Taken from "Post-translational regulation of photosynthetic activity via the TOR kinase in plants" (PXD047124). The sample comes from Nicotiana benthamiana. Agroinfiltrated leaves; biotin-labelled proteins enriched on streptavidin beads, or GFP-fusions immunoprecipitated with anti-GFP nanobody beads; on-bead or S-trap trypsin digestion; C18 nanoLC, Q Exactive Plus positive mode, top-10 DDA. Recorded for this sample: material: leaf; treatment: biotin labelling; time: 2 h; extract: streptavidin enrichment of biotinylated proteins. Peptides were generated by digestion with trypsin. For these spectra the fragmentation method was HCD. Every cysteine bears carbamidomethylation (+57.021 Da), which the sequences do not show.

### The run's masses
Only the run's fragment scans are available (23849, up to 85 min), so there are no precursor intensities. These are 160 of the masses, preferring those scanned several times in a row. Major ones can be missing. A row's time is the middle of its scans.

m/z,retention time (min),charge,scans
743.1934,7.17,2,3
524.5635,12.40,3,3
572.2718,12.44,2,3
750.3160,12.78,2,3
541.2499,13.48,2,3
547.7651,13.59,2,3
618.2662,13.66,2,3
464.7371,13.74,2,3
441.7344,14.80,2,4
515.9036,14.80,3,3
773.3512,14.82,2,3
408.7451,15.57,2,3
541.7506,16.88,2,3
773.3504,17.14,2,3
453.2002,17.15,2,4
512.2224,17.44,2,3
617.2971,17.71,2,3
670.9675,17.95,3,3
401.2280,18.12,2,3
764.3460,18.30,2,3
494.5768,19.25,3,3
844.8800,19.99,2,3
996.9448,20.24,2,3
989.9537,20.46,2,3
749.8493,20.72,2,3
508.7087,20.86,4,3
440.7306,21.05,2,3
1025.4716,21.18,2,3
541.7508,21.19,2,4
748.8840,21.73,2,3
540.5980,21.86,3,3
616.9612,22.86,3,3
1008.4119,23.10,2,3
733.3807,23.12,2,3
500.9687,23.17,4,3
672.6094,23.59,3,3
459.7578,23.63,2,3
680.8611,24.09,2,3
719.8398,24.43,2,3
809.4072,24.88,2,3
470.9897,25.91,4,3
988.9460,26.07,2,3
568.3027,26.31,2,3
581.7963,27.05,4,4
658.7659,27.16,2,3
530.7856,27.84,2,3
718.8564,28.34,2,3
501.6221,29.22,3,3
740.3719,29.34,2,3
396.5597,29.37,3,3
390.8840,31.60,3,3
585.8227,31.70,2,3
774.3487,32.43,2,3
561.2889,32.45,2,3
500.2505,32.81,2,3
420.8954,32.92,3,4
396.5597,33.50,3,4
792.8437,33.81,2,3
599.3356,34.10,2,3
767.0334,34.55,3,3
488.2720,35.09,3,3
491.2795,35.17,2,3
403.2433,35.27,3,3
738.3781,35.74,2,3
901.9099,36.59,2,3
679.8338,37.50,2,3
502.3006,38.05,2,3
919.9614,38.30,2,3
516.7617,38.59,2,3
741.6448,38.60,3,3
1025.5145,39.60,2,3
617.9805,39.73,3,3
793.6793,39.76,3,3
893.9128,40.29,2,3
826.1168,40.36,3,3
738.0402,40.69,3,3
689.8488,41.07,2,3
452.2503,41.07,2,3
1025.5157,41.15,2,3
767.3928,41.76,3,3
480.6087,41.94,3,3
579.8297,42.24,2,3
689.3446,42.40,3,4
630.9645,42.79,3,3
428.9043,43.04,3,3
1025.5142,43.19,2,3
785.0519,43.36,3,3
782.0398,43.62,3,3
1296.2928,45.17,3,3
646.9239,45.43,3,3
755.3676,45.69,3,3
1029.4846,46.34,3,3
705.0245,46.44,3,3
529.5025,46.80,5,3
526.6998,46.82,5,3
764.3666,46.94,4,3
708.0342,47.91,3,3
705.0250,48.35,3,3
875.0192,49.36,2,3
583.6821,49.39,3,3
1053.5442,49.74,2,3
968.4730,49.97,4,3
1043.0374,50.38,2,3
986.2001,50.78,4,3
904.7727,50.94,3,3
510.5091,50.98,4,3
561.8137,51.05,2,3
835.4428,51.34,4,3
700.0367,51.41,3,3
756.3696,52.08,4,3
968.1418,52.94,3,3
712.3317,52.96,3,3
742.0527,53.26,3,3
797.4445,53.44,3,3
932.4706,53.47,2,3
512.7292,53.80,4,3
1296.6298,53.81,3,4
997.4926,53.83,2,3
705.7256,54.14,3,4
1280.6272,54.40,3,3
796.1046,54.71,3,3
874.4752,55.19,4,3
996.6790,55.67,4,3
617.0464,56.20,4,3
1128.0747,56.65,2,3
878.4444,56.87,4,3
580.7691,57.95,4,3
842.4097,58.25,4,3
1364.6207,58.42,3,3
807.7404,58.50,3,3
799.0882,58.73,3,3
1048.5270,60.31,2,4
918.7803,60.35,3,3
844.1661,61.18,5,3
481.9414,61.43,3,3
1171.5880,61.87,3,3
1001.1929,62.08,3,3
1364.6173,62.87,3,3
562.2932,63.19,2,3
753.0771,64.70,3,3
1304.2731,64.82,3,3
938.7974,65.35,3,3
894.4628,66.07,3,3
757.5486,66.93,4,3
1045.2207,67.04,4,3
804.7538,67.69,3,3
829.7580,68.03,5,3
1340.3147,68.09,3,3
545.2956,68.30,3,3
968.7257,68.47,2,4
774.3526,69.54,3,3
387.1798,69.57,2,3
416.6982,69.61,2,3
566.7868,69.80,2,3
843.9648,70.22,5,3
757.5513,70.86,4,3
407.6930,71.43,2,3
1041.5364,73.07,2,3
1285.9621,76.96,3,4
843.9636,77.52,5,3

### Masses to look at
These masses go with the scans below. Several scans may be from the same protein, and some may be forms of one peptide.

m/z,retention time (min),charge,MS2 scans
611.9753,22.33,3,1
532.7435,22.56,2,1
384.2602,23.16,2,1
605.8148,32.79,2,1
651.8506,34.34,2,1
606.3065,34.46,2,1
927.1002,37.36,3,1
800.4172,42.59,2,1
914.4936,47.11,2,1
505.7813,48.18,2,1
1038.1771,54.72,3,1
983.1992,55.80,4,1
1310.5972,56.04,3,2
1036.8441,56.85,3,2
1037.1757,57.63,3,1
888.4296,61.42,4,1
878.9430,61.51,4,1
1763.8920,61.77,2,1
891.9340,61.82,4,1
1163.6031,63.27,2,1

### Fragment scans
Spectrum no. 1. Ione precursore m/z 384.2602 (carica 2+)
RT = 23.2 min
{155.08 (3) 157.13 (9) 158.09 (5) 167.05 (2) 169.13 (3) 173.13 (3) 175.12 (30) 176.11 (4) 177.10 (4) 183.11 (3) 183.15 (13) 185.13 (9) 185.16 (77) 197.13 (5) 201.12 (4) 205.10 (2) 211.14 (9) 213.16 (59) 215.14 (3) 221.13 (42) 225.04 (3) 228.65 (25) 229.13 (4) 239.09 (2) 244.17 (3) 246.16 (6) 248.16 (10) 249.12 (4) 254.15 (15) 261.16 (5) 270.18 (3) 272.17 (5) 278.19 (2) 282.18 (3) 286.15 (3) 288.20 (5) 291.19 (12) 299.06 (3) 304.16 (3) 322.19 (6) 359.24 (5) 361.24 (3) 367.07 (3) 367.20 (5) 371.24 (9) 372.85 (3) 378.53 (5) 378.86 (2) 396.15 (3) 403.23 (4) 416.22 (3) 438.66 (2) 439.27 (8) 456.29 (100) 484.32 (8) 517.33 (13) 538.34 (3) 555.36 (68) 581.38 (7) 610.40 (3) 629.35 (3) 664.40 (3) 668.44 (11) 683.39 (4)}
Best hit: VIVPIAR
Match probability: 0.99
Peaks accounted for: 175.12 y1, 246.16 y2, 359.24 y3, 456.29 y4, 228.65 y4^2, 555.36 y5, 278.19 y5^2, 668.44 y6, 213.16 b2, 158.09 y1-NH3, 229.13 y2-NH3, 439.27 y4-NH3, 538.34 y5-NH3, 185.16 a2, 157.13 internal-IA-CO, 169.13 internal-VP-CO, 183.15 internal-PI-CO, 185.13 internal-IA, 197.13 internal-VP, 211.14 internal-PI, 282.18 internal-PIA

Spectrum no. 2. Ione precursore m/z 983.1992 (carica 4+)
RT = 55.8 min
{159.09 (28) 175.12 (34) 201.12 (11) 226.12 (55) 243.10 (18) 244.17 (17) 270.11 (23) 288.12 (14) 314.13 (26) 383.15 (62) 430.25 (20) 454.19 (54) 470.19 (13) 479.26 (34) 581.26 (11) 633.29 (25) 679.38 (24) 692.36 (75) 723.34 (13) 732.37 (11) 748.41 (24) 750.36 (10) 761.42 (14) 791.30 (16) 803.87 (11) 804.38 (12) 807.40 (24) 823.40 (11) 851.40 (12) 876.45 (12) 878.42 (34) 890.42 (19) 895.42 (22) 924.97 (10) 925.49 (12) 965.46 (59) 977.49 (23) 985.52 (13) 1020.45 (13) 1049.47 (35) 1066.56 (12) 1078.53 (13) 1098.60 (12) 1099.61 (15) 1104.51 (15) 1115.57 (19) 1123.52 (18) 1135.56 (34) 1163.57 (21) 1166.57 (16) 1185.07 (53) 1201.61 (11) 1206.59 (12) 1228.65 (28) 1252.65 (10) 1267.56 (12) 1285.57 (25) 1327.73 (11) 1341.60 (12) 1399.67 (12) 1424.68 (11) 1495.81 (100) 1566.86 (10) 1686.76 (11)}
Best hit: YLGPFSGESPSYLTGEFPGDYGWDTAGLSADPETFAK
Match probability: 0.90
Peaks accounted for: 692.36 y6, 807.40 y7, 878.42 y8, 965.46 y9, 1078.53 y10, 1135.56 y11, 1206.59 y12, 1049.47 y20^2, 851.40 b8, 1285.57 b12, 201.12 y2-NH3, 1104.51 b11-H2O, 1267.56 b12-H2O, 823.40 a8, 270.11 internal-PGD, 288.12 internal-TGE, 314.13 internal-ESP, 159.09 imm W

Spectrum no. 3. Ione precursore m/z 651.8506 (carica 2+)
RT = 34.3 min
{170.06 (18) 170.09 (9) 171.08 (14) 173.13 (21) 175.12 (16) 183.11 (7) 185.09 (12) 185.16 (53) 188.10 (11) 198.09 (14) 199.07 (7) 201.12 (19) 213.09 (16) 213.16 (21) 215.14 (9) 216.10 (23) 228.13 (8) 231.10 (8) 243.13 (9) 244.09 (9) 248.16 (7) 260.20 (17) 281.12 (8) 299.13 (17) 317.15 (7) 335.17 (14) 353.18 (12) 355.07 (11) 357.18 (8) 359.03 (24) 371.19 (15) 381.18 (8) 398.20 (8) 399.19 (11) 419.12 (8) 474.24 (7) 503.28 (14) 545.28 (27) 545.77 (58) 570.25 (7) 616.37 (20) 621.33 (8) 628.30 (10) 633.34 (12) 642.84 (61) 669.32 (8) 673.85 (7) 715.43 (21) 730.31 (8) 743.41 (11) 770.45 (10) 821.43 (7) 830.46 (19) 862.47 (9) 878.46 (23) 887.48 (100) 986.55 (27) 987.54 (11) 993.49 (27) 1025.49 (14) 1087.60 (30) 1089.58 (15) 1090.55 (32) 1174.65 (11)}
Best hit: QSTVGDVLNEIK
Match probability: 0.99
Peaks accounted for: 260.20 y2, 503.28 y4, 616.37 y5, 715.43 y6, 830.46 y7, 887.48 y8, 986.55 y9, 1087.60 y10, 216.10 b2, 317.15 b3, 198.09 b2-H2O, 199.07 b2-NH3, 299.13 b3-H2O, 398.20 b4-H2O, 399.19 b4-NH3, 570.25 b6-H2O, 669.32 b7-H2O, 1025.49 b10-H2O, 188.10 a2, 642.84 precursor-H2O^2, 173.13 internal-TV-CO, 183.11 internal-TV-H2O, 185.16 internal-VL-CO, 201.12 internal-TV, 213.16 internal-VL, 215.14 internal-EI-CO, 228.13 internal-LN, 243.13 internal-EI, 244.09 internal-NE, 357.18 internal-LNE, 371.19 internal-VGDV

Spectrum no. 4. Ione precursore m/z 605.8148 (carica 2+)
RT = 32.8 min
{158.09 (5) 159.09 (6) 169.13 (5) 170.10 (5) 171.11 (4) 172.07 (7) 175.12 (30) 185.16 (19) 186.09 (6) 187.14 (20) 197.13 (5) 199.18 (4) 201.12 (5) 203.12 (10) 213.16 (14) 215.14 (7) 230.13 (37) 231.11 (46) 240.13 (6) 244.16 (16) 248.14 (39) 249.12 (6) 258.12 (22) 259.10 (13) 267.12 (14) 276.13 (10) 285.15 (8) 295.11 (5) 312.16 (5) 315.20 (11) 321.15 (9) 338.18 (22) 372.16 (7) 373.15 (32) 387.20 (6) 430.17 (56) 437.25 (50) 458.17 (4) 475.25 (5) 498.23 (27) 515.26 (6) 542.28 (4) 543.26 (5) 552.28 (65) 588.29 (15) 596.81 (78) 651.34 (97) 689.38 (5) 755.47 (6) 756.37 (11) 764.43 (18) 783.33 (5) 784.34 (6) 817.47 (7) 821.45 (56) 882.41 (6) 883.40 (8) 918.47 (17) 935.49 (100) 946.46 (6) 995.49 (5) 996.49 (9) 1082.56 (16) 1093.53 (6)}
Best hit: QFNGLVDVYR
Match probability: 0.99
Peaks accounted for: 175.12 y1, 338.18 y2, 437.25 y3, 552.28 y4, 651.34 y5, 764.43 y6, 821.45 y7, 935.49 y8, 1082.56 y9, 276.13 b2, 158.09 y1-NH3, 321.15 y2-NH3, 918.47 y8-NH3, 258.12 b2-H2O, 259.10 b2-NH3, 372.16 b3-H2O, 373.15 b3-NH3, 430.17 b4-NH3, 542.28 b5-H2O, 756.37 b7-H2O, 248.14 a2, 596.81 precursor-H2O^2, 171.11 internal-GL, 172.07 internal-NG, 185.16 internal-LV-CO, 213.16 internal-LV, 285.15 internal-NGL

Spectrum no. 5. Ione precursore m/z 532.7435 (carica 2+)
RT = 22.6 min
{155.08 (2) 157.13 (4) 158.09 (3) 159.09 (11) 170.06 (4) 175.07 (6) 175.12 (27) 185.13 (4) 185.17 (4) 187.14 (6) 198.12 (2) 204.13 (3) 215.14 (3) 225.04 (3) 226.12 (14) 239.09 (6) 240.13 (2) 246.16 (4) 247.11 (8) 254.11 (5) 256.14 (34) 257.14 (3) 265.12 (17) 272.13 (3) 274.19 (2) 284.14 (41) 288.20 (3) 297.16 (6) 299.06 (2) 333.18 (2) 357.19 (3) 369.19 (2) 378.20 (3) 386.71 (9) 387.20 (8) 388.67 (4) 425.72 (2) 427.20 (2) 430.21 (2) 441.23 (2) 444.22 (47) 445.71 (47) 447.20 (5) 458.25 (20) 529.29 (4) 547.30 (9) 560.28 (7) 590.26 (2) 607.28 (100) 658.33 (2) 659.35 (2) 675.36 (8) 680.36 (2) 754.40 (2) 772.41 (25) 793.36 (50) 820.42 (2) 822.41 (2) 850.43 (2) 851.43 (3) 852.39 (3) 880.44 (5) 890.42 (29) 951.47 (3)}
Best hit: SSPWYGPDR
Match probability: 0.99
Peaks accounted for: 175.12 y1, 387.20 y3, 444.22 y4, 607.28 y5, 793.36 y6, 890.42 y7, 445.71 y7^2, 175.07 b2, 272.13 b3, 158.09 y1-NH3, 369.19 y3-H2O, 427.20 y4-NH3, 590.26 y5-NH3, 388.67 y6-NH3^2, 254.11 b3-H2O, 155.08 internal-GP, 256.14 internal-PW-CO, 284.14 internal-PW, 447.20 internal-PWY, 159.09 imm W

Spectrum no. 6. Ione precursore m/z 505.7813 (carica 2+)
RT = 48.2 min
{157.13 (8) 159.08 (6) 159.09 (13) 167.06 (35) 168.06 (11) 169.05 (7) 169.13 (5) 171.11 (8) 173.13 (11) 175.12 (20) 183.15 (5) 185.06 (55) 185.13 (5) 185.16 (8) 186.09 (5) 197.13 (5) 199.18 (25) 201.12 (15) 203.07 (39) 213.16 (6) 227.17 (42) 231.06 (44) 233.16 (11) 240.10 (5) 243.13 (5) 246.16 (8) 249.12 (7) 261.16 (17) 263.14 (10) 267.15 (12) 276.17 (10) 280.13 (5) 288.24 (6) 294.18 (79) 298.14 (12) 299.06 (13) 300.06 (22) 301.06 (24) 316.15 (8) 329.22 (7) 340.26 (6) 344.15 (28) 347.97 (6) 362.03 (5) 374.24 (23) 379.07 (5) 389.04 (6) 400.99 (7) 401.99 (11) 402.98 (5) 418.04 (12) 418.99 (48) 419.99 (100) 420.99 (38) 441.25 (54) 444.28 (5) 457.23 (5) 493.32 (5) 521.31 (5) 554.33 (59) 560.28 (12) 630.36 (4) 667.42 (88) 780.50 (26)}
Best hit: DDILLFFK
Match probability: 0.99
Peaks accounted for: 294.18 y2, 441.25 y3, 554.33 y4, 667.42 y5, 780.50 y6, 231.06 b2, 344.15 b3, 457.23 b4, 276.17 y2-H2O, 203.07 a2, 316.15 a3, 340.26 internal-ILL, 374.24 internal-LLF

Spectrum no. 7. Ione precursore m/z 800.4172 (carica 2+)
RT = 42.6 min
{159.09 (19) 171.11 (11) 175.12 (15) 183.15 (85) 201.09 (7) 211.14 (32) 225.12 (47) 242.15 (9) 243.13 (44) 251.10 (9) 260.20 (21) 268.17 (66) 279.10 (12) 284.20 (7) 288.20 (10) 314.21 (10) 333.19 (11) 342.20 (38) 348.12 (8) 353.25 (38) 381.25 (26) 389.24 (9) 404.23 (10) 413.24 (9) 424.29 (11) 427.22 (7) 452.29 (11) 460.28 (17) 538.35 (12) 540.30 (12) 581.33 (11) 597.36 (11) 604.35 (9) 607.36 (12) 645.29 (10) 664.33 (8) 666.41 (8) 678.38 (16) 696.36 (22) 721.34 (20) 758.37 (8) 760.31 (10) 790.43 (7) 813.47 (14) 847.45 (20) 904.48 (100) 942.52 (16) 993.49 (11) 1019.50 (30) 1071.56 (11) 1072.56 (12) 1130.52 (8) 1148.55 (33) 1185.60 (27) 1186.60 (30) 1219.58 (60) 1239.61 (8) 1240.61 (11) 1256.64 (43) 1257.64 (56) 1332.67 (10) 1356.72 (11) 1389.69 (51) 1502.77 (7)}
Best hit: PLGLAEDPEAFAELK
Match probability: 0.99
Peaks accounted for: 260.20 y2, 389.24 y3, 460.28 y4, 678.38 y6, 904.48 y8, 1019.50 y9, 1148.55 y10, 1219.58 y11, 1332.67 y12, 1389.69 y13, 1502.77 y14, 211.14 b2, 268.17 b3, 381.25 b4, 452.29 b5, 581.33 b6, 696.36 b7, 993.49 b10, 183.15 a2, 353.25 a4, 424.29 a5, 171.11 internal-LG, 201.09 internal-AE, 225.12 internal-EL-H2O, 242.15 internal-GLA, 243.13 internal-EL, 284.20 internal-LGL, 645.29 internal-PEAFAE

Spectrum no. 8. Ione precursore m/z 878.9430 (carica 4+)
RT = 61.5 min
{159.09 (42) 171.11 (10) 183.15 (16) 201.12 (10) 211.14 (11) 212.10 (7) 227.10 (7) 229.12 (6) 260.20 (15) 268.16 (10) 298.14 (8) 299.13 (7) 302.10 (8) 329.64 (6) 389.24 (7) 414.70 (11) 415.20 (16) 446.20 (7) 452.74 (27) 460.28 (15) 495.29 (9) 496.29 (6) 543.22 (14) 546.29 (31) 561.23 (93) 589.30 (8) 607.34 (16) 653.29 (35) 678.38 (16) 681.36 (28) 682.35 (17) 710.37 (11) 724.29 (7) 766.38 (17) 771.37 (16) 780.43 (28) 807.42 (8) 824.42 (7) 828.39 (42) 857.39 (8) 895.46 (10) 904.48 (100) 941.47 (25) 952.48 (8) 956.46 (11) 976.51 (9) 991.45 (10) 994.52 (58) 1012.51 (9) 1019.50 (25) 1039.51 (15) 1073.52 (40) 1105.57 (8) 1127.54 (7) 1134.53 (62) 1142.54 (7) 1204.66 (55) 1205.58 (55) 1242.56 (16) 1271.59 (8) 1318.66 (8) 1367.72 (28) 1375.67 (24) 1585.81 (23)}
Best hit: VAGGPLGEVVDPLYPGGSFDPLGLADDPEAFAELK
Match probability: 0.99
Peaks accounted for: 260.20 y2, 389.24 y3, 460.28 y4, 607.34 y5, 678.38 y6, 807.42 y7, 904.48 y8, 452.74 y8^2, 1019.50 y9, 1134.53 y10, 1318.66 y12, 1375.67 y13, 1585.81 y15, 1073.52 y21^2, 171.11 b2, 495.29 b6, 681.36 b8, 780.43 b9, 994.52 b11, 1204.66 b13, 1367.72 b14, 976.51 b11-H2O, 183.15 internal-PL-CO, 211.14 internal-PL, 212.10 internal-GGP, 227.10 internal-PE, 268.16 internal-GPL, 298.14 internal-PEA, 299.13 internal-PGGS, 302.10 internal-ADD, 446.20 internal-PGGSF, 561.23 internal-PGGSFD

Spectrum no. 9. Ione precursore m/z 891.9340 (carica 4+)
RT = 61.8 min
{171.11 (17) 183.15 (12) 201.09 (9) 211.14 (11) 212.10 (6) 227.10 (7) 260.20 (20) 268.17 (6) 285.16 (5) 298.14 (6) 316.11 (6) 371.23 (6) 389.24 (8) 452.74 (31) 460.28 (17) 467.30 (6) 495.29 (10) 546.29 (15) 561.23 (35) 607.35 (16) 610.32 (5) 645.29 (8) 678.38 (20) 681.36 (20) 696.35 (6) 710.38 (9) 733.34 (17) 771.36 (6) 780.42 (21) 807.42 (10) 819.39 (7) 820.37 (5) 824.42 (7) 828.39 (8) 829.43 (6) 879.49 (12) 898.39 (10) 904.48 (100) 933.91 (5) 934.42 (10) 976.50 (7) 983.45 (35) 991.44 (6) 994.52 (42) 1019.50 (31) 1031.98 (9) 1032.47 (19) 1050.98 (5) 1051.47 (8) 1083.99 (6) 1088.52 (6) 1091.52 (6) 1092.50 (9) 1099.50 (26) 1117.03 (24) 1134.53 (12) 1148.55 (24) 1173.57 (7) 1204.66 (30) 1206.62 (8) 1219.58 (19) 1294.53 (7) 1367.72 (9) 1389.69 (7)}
Against scan 7, the neutral mass is about 1964.89 Da heavier. Shared peaks include scan 7's y3, y4, y6, y8, y9, y10, y11 and y13.
Best hit: VAGGPLGEVVDPLYPGGSFDPLGLAEDPEAFAELK, carrying a calcium ion in place of two protons (+37.947 Da) at an undetermined site
Match probability: 0.90
Peaks accounted for: 260.20 y2, 389.24 y3, 460.28 y4, 607.35 y5, 678.38 y6, 807.42 y7, 904.48 y8, 452.74 y8^2, 1019.50 y9, 1148.55 y10, 1219.58 y11, 1389.69 y13, 1050.98 y20^2, 1099.50 y21^2, 171.11 b2, 285.16 b4, 495.29 b6, 681.36 b8, 780.42 b9, 879.49 b10, 994.52 b11, 1204.66 b13, 1367.72 b14, 371.23 y3-H2O, 976.50 b11-H2O, 467.30 a6, 183.15 internal-PL-CO, 201.09 internal-AE, 211.14 internal-PL, 212.10 internal-GGP, 227.10 internal-PE, 268.17 internal-GPL, 298.14 internal-PEA, 316.11 internal-AED, 645.29 internal-PEAFAE

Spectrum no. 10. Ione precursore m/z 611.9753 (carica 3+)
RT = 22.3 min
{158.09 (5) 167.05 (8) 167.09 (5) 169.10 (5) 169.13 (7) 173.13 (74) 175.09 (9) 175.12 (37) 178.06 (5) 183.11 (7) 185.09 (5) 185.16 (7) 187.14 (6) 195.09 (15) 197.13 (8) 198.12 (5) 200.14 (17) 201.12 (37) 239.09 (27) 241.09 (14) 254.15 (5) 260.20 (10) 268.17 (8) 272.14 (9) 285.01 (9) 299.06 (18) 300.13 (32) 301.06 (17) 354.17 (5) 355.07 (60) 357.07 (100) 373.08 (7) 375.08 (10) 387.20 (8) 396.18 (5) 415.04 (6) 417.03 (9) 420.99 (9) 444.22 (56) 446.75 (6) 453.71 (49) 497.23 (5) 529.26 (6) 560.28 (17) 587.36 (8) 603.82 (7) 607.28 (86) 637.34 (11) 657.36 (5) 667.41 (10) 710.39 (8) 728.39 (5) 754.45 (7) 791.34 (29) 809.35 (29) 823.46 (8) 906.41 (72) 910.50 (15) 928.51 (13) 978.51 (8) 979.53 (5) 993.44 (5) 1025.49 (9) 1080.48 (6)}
Relative to scan 5, this peptide measures about 769.43 Da heavier. Shared peaks include that scan's y1, y3, y4 and y5.
Best hit: TVAKPVASSSPW[Oxidation]YGPDR
Match probability: 0.75
Peaks accounted for: 175.12 y1, 387.20 y3, 444.22 y4, 607.28 y5, 906.41 y7, 453.71 y7^2, 993.44 y8, 497.23 y8^2, 1080.48 y9, 201.12 b2, 667.41 b7, 754.45 b8, 928.51 b10, 158.09 y1-NH3, 272.14 y2-H2O, 791.34 y6-H2O, 396.18 y6-H2O^2, 183.11 b2-H2O, 254.15 b3-H2O, 823.46 b9-H2O, 910.50 b10-H2O, 173.13 a2, 169.13 internal-PV-CO, 185.09 internal-SP, 197.13 internal-PV, 200.14 internal-AK, 268.17 internal-PVA, 300.13 internal-PW[Oxidation], 529.26 internal-PVASSS

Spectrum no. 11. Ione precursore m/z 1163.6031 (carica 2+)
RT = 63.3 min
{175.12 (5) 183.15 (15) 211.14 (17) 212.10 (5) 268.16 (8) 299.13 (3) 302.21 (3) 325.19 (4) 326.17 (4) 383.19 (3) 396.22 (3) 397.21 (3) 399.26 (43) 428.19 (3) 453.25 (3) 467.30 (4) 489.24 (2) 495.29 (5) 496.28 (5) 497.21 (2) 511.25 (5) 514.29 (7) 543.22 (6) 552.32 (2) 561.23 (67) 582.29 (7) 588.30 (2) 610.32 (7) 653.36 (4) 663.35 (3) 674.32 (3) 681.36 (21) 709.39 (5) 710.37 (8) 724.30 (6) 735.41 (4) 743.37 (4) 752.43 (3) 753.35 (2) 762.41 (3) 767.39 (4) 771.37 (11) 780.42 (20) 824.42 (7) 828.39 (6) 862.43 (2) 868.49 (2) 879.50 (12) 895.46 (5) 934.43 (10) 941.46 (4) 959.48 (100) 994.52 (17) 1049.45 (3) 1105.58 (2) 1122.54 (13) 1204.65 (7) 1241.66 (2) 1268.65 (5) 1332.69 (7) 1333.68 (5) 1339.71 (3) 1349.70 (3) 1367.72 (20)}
Relative to scan 8, this peptide measures about 1186.55 Da lighter. The peaks in common include that scan's b6, b8, b9, b11, b13 and b14. Moved by the same mass: that scan's y15 to 399.26 (y4 here).
Best hit: VAGGPLGEVVDPLYPGGSFDPLGL
Match probability: 0.99
Peaks accounted for: 302.21 y3, 399.26 y4, 514.29 y5, 862.43 y9, 959.48 y10, 1122.54 y11, 1332.69 y13, 495.29 b6, 552.32 b7, 681.36 b8, 780.42 b9, 879.50 b10, 994.52 b11, 1204.65 b13, 1367.72 b14, 496.28 y5-H2O, 941.46 y10-H2O, 663.35 b8-H2O, 762.41 b9-H2O, 1349.70 b14-H2O, 467.30 a6, 653.36 a8, 752.43 a9, 183.15 internal-PL-CO, 211.14 internal-PL, 212.10 internal-GGP, 268.16 internal-GPL, 299.13 internal-PGGS, 325.19 internal-GGPL, 326.17 internal-DPL, 383.19 internal-DPLG, 397.21 internal-PLGE, 489.24 internal-DPLY, 561.23 internal-PGGSFD

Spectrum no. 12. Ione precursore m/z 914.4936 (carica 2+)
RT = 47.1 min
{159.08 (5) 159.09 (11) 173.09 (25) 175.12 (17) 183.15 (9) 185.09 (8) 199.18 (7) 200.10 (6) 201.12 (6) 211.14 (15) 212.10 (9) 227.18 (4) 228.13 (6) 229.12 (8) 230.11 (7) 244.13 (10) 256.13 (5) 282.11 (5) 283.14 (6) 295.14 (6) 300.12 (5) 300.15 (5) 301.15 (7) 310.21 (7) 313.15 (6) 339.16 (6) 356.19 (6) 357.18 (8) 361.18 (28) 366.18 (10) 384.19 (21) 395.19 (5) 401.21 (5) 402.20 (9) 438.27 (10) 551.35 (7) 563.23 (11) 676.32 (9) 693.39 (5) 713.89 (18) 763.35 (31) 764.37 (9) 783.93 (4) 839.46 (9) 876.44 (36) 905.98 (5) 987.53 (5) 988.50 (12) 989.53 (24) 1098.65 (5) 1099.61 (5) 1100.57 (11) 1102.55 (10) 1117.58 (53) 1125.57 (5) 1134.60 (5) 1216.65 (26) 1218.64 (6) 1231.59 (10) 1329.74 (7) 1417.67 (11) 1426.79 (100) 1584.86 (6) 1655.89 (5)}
Best hit: TAAGTPLVQILSLSDGER
Match probability: 0.99
Peaks accounted for: 175.12 y1, 361.18 y3, 676.32 y6, 763.35 y7, 876.44 y8, 989.53 y9, 1117.58 y10, 1216.65 y11, 1329.74 y12, 1426.79 y13, 713.89 y13^2, 1584.86 y15, 1655.89 y16, 173.09 b2, 244.13 b3, 301.15 b4, 402.20 b5, 839.46 b9, 783.93 y15-H2O^2, 283.14 b4-H2O, 384.19 b5-H2O, 693.39 b8-H2O, 905.98 precursor-NH3^2, 159.08 internal-GT, 183.15 internal-PL-CO, 199.18 internal-IL-CO, 200.10 internal-AAG, 201.12 internal-LS, 211.14 internal-PL, 212.10 internal-AGT-H2O, 227.18 internal-IL, 228.13 internal-VQ, 230.11 internal-AGT, 256.13 internal-GTP, 310.21 internal-PLV, 438.27 internal-PLVQ, 551.35 internal-PLVQI

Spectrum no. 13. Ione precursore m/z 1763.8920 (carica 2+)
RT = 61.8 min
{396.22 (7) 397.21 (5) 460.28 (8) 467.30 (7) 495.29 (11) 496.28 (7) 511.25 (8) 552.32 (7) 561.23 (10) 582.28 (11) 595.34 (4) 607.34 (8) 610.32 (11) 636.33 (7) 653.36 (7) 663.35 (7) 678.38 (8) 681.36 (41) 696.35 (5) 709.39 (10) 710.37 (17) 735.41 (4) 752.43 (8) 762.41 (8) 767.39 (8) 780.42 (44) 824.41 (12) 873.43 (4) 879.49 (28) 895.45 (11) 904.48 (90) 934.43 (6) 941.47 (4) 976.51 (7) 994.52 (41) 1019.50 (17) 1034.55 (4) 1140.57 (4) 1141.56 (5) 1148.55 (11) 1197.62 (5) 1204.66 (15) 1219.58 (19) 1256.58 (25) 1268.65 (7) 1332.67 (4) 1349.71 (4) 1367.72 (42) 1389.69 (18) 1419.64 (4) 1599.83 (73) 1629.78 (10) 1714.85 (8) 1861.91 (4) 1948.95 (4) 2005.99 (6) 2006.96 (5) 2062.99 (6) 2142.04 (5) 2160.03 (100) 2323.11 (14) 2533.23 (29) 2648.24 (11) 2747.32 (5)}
Relative to scan 9, this peptide measures about 37.94 Da lighter. Recurring here: that scan's y4, y5, y6, y8, y9, y10, y11 and y13.
Best hit: VAGGPLGEVVDPLYPGGSFDPLGLAEDPEAFAELK
Match probability: 0.99
Peaks accounted for: 460.28 y4, 607.34 y5, 678.38 y6, 904.48 y8, 1019.50 y9, 1148.55 y10, 1219.58 y11, 1332.67 y12, 1389.69 y13, 1599.83 y15, 1714.85 y16, 1861.91 y17, 1948.95 y18, 2005.99 y19, 2062.99 y20, 2160.03 y21, 2323.11 y22, 2533.23 y24, 495.29 b6, 552.32 b7, 681.36 b8, 780.42 b9, 879.49 b10, 994.52 b11, 1204.66 b13, 1367.72 b14, 2142.04 y21-H2O, 663.35 b8-H2O, 762.41 b9-H2O, 976.51 b11-H2O, 1349.71 b14-H2O, 467.30 a6, 653.36 a8, 752.43 a9, 397.21 internal-PLGE, 496.28 internal-PLGEV, 561.23 internal-PGGSFD, 595.34 internal-PLGEVV

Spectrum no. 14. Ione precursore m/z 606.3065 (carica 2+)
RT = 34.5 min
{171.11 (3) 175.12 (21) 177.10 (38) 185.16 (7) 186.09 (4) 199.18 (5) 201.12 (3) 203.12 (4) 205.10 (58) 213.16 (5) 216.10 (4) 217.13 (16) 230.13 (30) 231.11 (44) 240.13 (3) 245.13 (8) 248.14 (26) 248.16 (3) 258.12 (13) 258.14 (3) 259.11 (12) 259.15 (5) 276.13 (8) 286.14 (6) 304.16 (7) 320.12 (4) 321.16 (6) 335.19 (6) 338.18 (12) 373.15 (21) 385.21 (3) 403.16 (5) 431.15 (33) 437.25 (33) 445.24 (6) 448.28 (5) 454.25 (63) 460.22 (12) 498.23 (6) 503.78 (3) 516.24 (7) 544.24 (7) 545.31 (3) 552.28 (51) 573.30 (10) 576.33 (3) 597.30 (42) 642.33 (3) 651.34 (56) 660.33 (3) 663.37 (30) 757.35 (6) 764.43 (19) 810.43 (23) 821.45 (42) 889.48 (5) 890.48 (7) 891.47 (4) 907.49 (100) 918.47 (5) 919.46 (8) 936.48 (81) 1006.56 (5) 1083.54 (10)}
Relative to scan 4, this peptide measures about 0.98 Da heavier. Shared peaks include scan 4's b2, y1, y2, y3, y4, y5, y6 and y7. Moved by the same mass: scan 4's y8 to 936.48, y9 to 1083.54.
Best hit: QFN[Deamidated]GLVDVYR
Match probability: 0.99
Peaks accounted for: 175.12 y1, 338.18 y2, 437.25 y3, 552.28 y4, 651.34 y5, 764.43 y6, 821.45 y7, 936.48 y8, 1083.54 y9, 276.13 b2, 660.33 b6, 321.16 y2-NH3, 918.47 y8-H2O, 919.46 y8-NH3, 258.12 b2-H2O, 259.11 b2-NH3, 373.15 b3-H2O, 431.15 b4-NH3, 544.24 b5-NH3, 642.33 b6-H2O, 757.35 b7-H2O, 248.14 a2, 597.30 precursor-H2O^2, 171.11 internal-GL, 185.16 internal-LV-CO, 213.16 internal-LV, 286.14 internal-N[Deamidated]GL, 320.12 internal-FN[Deamidated]G, 385.21 internal-N[Deamidated]GLV

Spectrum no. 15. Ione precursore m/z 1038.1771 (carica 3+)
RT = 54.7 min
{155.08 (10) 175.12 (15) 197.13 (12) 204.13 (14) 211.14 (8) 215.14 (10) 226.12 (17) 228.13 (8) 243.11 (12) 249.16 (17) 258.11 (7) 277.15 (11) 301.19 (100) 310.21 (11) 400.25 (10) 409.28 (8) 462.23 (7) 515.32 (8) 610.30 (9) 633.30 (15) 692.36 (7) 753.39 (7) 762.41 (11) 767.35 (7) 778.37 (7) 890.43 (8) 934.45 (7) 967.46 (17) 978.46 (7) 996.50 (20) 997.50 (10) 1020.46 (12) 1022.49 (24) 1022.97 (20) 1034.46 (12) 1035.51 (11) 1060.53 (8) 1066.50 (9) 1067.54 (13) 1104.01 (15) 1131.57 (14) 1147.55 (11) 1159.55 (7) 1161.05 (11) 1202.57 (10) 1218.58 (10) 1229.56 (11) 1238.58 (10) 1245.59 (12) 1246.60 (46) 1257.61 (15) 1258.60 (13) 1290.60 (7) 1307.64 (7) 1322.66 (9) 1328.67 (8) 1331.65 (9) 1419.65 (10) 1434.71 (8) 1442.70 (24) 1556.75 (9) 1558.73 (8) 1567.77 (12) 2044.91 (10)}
Best hit: GPLENLADHLADPVNNNAW[Trp->Kynurenin]AYATNFVPGK
Match probability: 0.90
Peaks accounted for: 204.13 y2, 301.19 y3, 400.25 y4, 762.41 y7, 996.50 y9, 1067.54 y10, 1257.61 y11, 1328.67 y12, 1442.70 y13, 155.08 b2, 1060.53 b10, 1131.57 b11, 1246.60 b12, 1556.75 b15, 1229.56 b12-NH3, 462.23 internal-TNFV

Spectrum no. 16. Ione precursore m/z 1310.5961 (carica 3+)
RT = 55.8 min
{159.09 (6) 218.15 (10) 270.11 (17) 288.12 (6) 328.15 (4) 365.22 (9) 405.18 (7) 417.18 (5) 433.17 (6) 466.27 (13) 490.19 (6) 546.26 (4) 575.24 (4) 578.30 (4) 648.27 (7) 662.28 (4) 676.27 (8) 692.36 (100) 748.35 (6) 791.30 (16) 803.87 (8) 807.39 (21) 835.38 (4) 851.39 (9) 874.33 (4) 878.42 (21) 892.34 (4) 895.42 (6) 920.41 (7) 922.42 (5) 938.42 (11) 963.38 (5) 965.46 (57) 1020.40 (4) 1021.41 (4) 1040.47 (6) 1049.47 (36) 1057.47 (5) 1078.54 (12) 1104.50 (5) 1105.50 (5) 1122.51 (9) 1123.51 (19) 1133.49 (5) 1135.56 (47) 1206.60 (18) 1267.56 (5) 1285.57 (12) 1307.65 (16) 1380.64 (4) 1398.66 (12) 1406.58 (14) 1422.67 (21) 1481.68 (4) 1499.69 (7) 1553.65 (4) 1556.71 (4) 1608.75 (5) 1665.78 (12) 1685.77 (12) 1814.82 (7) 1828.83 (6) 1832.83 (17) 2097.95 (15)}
The same neutral mass as scan 2, at another charge and at about the same time. Shared peaks include that scan's y6, y7, y8, y9, y10, y11, y12 and y20^2.
Best hit: YLGPFSGESPSYLTGEFPGDYGWDTAGLSADPETFAK
Match probability: 0.99
Peaks accounted for: 218.15 y2, 365.22 y3, 466.27 y4, 692.36 y6, 807.39 y7, 878.42 y8, 965.46 y9, 1078.54 y10, 1135.56 y11, 1206.60 y12, 1307.65 y13, 1422.67 y14, 1608.75 y15, 1665.78 y16, 1828.83 y17, 2097.95 y20, 1049.47 y20^2, 578.30 b5, 851.39 b8, 938.42 b9, 1122.51 b11, 1285.57 b12, 1398.66 b13, 1499.69 b14, 1685.77 b16, 1832.83 b17, 1040.47 y20-H2O^2, 920.41 b9-H2O, 1104.50 b11-H2O, 1267.56 b12-H2O, 1380.64 b13-H2O, 1481.68 b14-H2O, 1814.82 b17-H2O, 270.11 internal-PGD, 288.12 internal-TGE, 328.15 internal-PET, 417.18 internal-FPGD, 433.17 internal-PGDY, 490.19 internal-PGDYG, 546.26 internal-PETFA, 676.27 internal-PGDYGW, 159.09 imm W, 1105.50 b11-H2O M+1

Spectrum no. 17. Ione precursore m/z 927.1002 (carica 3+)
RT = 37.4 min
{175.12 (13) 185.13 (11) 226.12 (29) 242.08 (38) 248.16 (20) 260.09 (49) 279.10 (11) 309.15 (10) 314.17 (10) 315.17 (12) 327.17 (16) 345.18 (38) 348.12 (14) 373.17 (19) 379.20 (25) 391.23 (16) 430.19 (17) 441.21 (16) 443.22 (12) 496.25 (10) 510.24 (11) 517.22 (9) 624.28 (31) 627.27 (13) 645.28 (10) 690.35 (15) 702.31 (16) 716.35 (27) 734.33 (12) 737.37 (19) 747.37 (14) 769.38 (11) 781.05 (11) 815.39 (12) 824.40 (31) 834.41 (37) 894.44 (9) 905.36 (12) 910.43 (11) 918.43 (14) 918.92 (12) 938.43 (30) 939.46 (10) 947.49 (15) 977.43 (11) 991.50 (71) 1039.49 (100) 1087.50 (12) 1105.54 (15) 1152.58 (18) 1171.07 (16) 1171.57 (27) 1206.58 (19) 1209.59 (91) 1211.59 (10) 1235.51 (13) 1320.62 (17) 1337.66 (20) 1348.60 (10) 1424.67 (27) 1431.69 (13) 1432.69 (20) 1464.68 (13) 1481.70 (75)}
Best hit: ALEEQYGGEEELPQTNPGFNNAPFK
Match probability: 0.99
Peaks accounted for: 391.23 y3, 690.35 y6, 894.44 y8, 991.50 y9, 496.25 y9^2, 1105.54 y10, 1206.58 y11, 1431.69 y13, 716.35 y13^2, 185.13 b2, 314.17 b3, 734.33 b6, 977.43 b9, 1235.51 b11, 1348.60 b12, 1432.69 y13 M+1

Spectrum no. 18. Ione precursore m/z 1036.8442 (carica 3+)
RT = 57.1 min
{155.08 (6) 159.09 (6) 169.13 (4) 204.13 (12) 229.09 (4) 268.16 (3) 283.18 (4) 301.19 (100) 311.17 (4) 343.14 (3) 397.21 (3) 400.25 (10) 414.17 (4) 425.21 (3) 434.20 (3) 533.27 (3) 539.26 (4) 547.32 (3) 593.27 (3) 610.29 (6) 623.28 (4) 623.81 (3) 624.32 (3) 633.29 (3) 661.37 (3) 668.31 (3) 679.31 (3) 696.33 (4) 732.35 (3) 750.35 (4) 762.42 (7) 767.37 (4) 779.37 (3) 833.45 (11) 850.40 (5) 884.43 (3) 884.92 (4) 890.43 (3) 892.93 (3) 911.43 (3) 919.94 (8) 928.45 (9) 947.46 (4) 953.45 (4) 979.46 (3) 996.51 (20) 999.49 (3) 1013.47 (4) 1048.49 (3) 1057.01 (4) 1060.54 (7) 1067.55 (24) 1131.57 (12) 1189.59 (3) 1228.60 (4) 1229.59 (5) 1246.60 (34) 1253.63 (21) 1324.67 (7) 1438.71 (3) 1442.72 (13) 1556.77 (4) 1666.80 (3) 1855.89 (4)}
Against scan 15, the neutral mass is about 4.00 Da lighter. Recurring here: scan 15's b12, b15, y2, y3, y4, y7, y9 and y10. Moved by the same mass: that scan's y11 to 1253.63, y12 to 1324.67, y13 to 1438.71.
Best hit: GPLENLADHLADPVNNNAWAYATNFVPGK
Match probability: 0.99
Peaks accounted for: 204.13 y2, 301.19 y3, 400.25 y4, 547.32 y5, 661.37 y6, 762.42 y7, 833.45 y8, 996.51 y9, 1067.55 y10, 1253.63 y11, 1324.67 y12, 1438.71 y13, 1666.80 y15, 155.08 b2, 268.16 b3, 397.21 b4, 947.46 b9, 1060.54 b10, 1131.57 b11, 1246.60 b12, 623.81 b12^2, 1442.72 b14, 1556.77 b15, 892.93 b17^2, 1855.89 b18, 928.45 b18^2, 1057.01 b20^2, 283.18 y3-H2O, 1228.60 b12-H2O, 1229.59 b12-NH3, 884.43 b17-NH3^2, 919.94 b18-NH3^2, 1048.49 b20-NH3^2, 229.09 internal-NN, 311.17 internal-PVN, 343.14 internal-NNN, 414.17 internal-NNNA, 425.21 internal-PVNN, 434.20 internal-ATNF, 539.26 internal-PVNNN, 610.29 internal-PVNNNA, 159.09 imm W

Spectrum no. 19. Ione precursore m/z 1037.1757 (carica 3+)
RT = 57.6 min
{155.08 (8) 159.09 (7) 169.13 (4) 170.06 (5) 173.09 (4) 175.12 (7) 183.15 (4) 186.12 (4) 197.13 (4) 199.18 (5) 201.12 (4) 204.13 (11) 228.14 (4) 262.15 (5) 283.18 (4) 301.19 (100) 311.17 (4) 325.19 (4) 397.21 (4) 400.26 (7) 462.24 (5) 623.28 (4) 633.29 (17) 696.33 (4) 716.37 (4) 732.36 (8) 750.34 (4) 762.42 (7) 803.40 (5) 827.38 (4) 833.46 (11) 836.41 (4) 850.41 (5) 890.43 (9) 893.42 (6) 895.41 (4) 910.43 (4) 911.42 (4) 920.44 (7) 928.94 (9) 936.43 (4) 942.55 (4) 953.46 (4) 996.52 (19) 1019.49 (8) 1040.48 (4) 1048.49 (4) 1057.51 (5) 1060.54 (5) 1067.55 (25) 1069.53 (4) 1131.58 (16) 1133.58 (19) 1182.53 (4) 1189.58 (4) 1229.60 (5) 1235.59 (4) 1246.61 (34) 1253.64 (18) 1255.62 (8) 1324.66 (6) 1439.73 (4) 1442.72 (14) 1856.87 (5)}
Best hit: GPLENLADHLADPVNN[Deamidated]NAWAYATNFVPGK
Match probability: 0.40
Not ruled out: GPLENLADHLADPVN[Deamidated]NNAWAYATNFVPGK [0.40]; GPLENLADHLADPVNNN[Deamidated]AWAYATNFVPGK [0.15]
The peaks do not settle the modification site.
Fragments explained for the leading candidate: 204.13 y2, 301.19 y3, 400.26 y4, 762.42 y7, 833.46 y8, 996.52 y9, 1067.55 y10, 1253.64 y11, 1324.66 y12, 155.08 b2, 397.21 b4, 1060.54 b10, 1131.58 b11, 1246.61 b12, 1442.72 b14, 836.41 b16^2, 893.42 b17^2, 1856.87 b18, 928.94 b18^2, 1057.51 b20^2, 186.12 y2-H2O, 283.18 y3-H2O, 1229.60 b12-NH3, 827.38 b16-H2O^2, 920.44 b18-NH3^2, 1048.49 b20-H2O^2, 169.13 internal-PV-CO, 173.09 internal-AT, 197.13 internal-PV, 228.14 internal-NL, 311.17 internal-PVN, 462.24 internal-TNFV, 159.09 imm W

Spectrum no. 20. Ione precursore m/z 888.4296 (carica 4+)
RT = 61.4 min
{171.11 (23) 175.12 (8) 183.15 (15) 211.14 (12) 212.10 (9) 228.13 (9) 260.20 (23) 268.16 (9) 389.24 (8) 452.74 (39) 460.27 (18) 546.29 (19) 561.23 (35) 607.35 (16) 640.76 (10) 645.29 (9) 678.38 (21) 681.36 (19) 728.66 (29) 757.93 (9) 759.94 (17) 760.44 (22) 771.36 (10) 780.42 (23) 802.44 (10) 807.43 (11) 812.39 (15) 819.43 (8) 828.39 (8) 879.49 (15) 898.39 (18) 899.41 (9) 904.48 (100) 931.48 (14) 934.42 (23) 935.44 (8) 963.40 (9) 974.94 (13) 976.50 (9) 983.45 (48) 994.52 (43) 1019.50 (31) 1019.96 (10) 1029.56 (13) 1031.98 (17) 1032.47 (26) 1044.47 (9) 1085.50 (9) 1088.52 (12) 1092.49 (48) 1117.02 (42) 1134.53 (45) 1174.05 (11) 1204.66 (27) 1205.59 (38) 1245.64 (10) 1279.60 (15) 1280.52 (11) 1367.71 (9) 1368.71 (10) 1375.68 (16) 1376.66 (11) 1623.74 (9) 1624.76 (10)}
Best hit: no peptide assigned

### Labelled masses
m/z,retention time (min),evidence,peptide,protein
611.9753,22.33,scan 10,TVAKPVASSSPW[Oxidation]YGPDR (uncertain),"CAB21, if the peptide is right"
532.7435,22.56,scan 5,SSPWYGPDR,CAB21
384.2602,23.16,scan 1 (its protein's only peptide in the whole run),VIVPIAR,Protein NRT1/ PTR FAMILY 8.3-like isoform X1 (A0A1U7YXX9) (rests on one peptide)
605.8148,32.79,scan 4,QFNGLVDVYR,a variant or close relative of ADP/ATP translocase (A0A1U7VG88)
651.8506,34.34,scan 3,QSTVGDVLNEIK,ubiquitinyl hydrolase 1 (A0A1U7YGD6)
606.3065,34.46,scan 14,QFN[Deamidated]GLVDVYR,a variant or close relative of ADP/ATP translocase (A0A1U7VG88)
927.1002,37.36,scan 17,ALEEQYGGEEELPQTNPGFNNAPFK,a variant or close relative of ubiquitinyl hydrolase 1 (A0A1U7YGD6)
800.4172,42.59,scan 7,PLGLAEDPEAFAELK,CAB21 (or a close relative)
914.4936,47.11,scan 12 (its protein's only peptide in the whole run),TAAGTPLVQILSLSDGER,GYRA (rests on one peptide)
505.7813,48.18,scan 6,DDILLFFK,ubiquitinyl hydrolase 1 (A0A1U7YGD6)
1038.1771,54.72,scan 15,GPLENLADHLADPVNNNAW[Trp->Kynurenin]AYATNFVPGK,CAB21 (or a close relative)
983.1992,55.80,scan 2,YLGPFSGESPSYLTGEFPGDYGWDTAGLSADPETFAK,CAB21 (or a close relative)
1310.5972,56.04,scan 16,YLGPFSGESPSYLTGEFPGDYGWDTAGLSADPETFAK,CAB21 (or a close relative)
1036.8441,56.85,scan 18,GPLENLADHLADPVNNNAWAYATNFVPGK,CAB21 (or a close relative)
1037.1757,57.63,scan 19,GPLENLADHLADPVNN[Deamidated]NAWAYATNFVPGK (site uncertain),CAB21 (or a close relative)
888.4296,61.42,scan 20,unknown,-
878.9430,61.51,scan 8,VAGGPLGEVVDPLYPGGSFDPLGLADDPEAFAELK,a variant or close relative of CAB21
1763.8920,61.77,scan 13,VAGGPLGEVVDPLYPGGSFDPLGLAEDPEAFAELK,CAB21 (or a close relative)
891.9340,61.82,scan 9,"VAGGPLGEVVDPLYPGGSFDPLGLAEDPEAFAELK, carrying a calcium ion in place of two protons (+37.947 Da) at an undetermined site",CAB21 (or a close relative)
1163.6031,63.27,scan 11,VAGGPLGEVVDPLYPGGSFDPLGL,CAB21 (or a close relative)

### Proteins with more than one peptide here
- Scans 2, 5, 7, 8, 9, 11, 13, 15, 16, 18 and 19: 7 peptides of Chlorophyll a-b binding protein 21, chloroplastic (CAB21, P27493, Nicotiana tabacum) or of its close relatives. Scan 10 may belong here too.
- Scans 3, 6 and 17: 3 peptides of ubiquitinyl hydrolase 1 (LOC104246813, A0A1U7YGD6, Nicotiana sylvestris) or of its close relatives.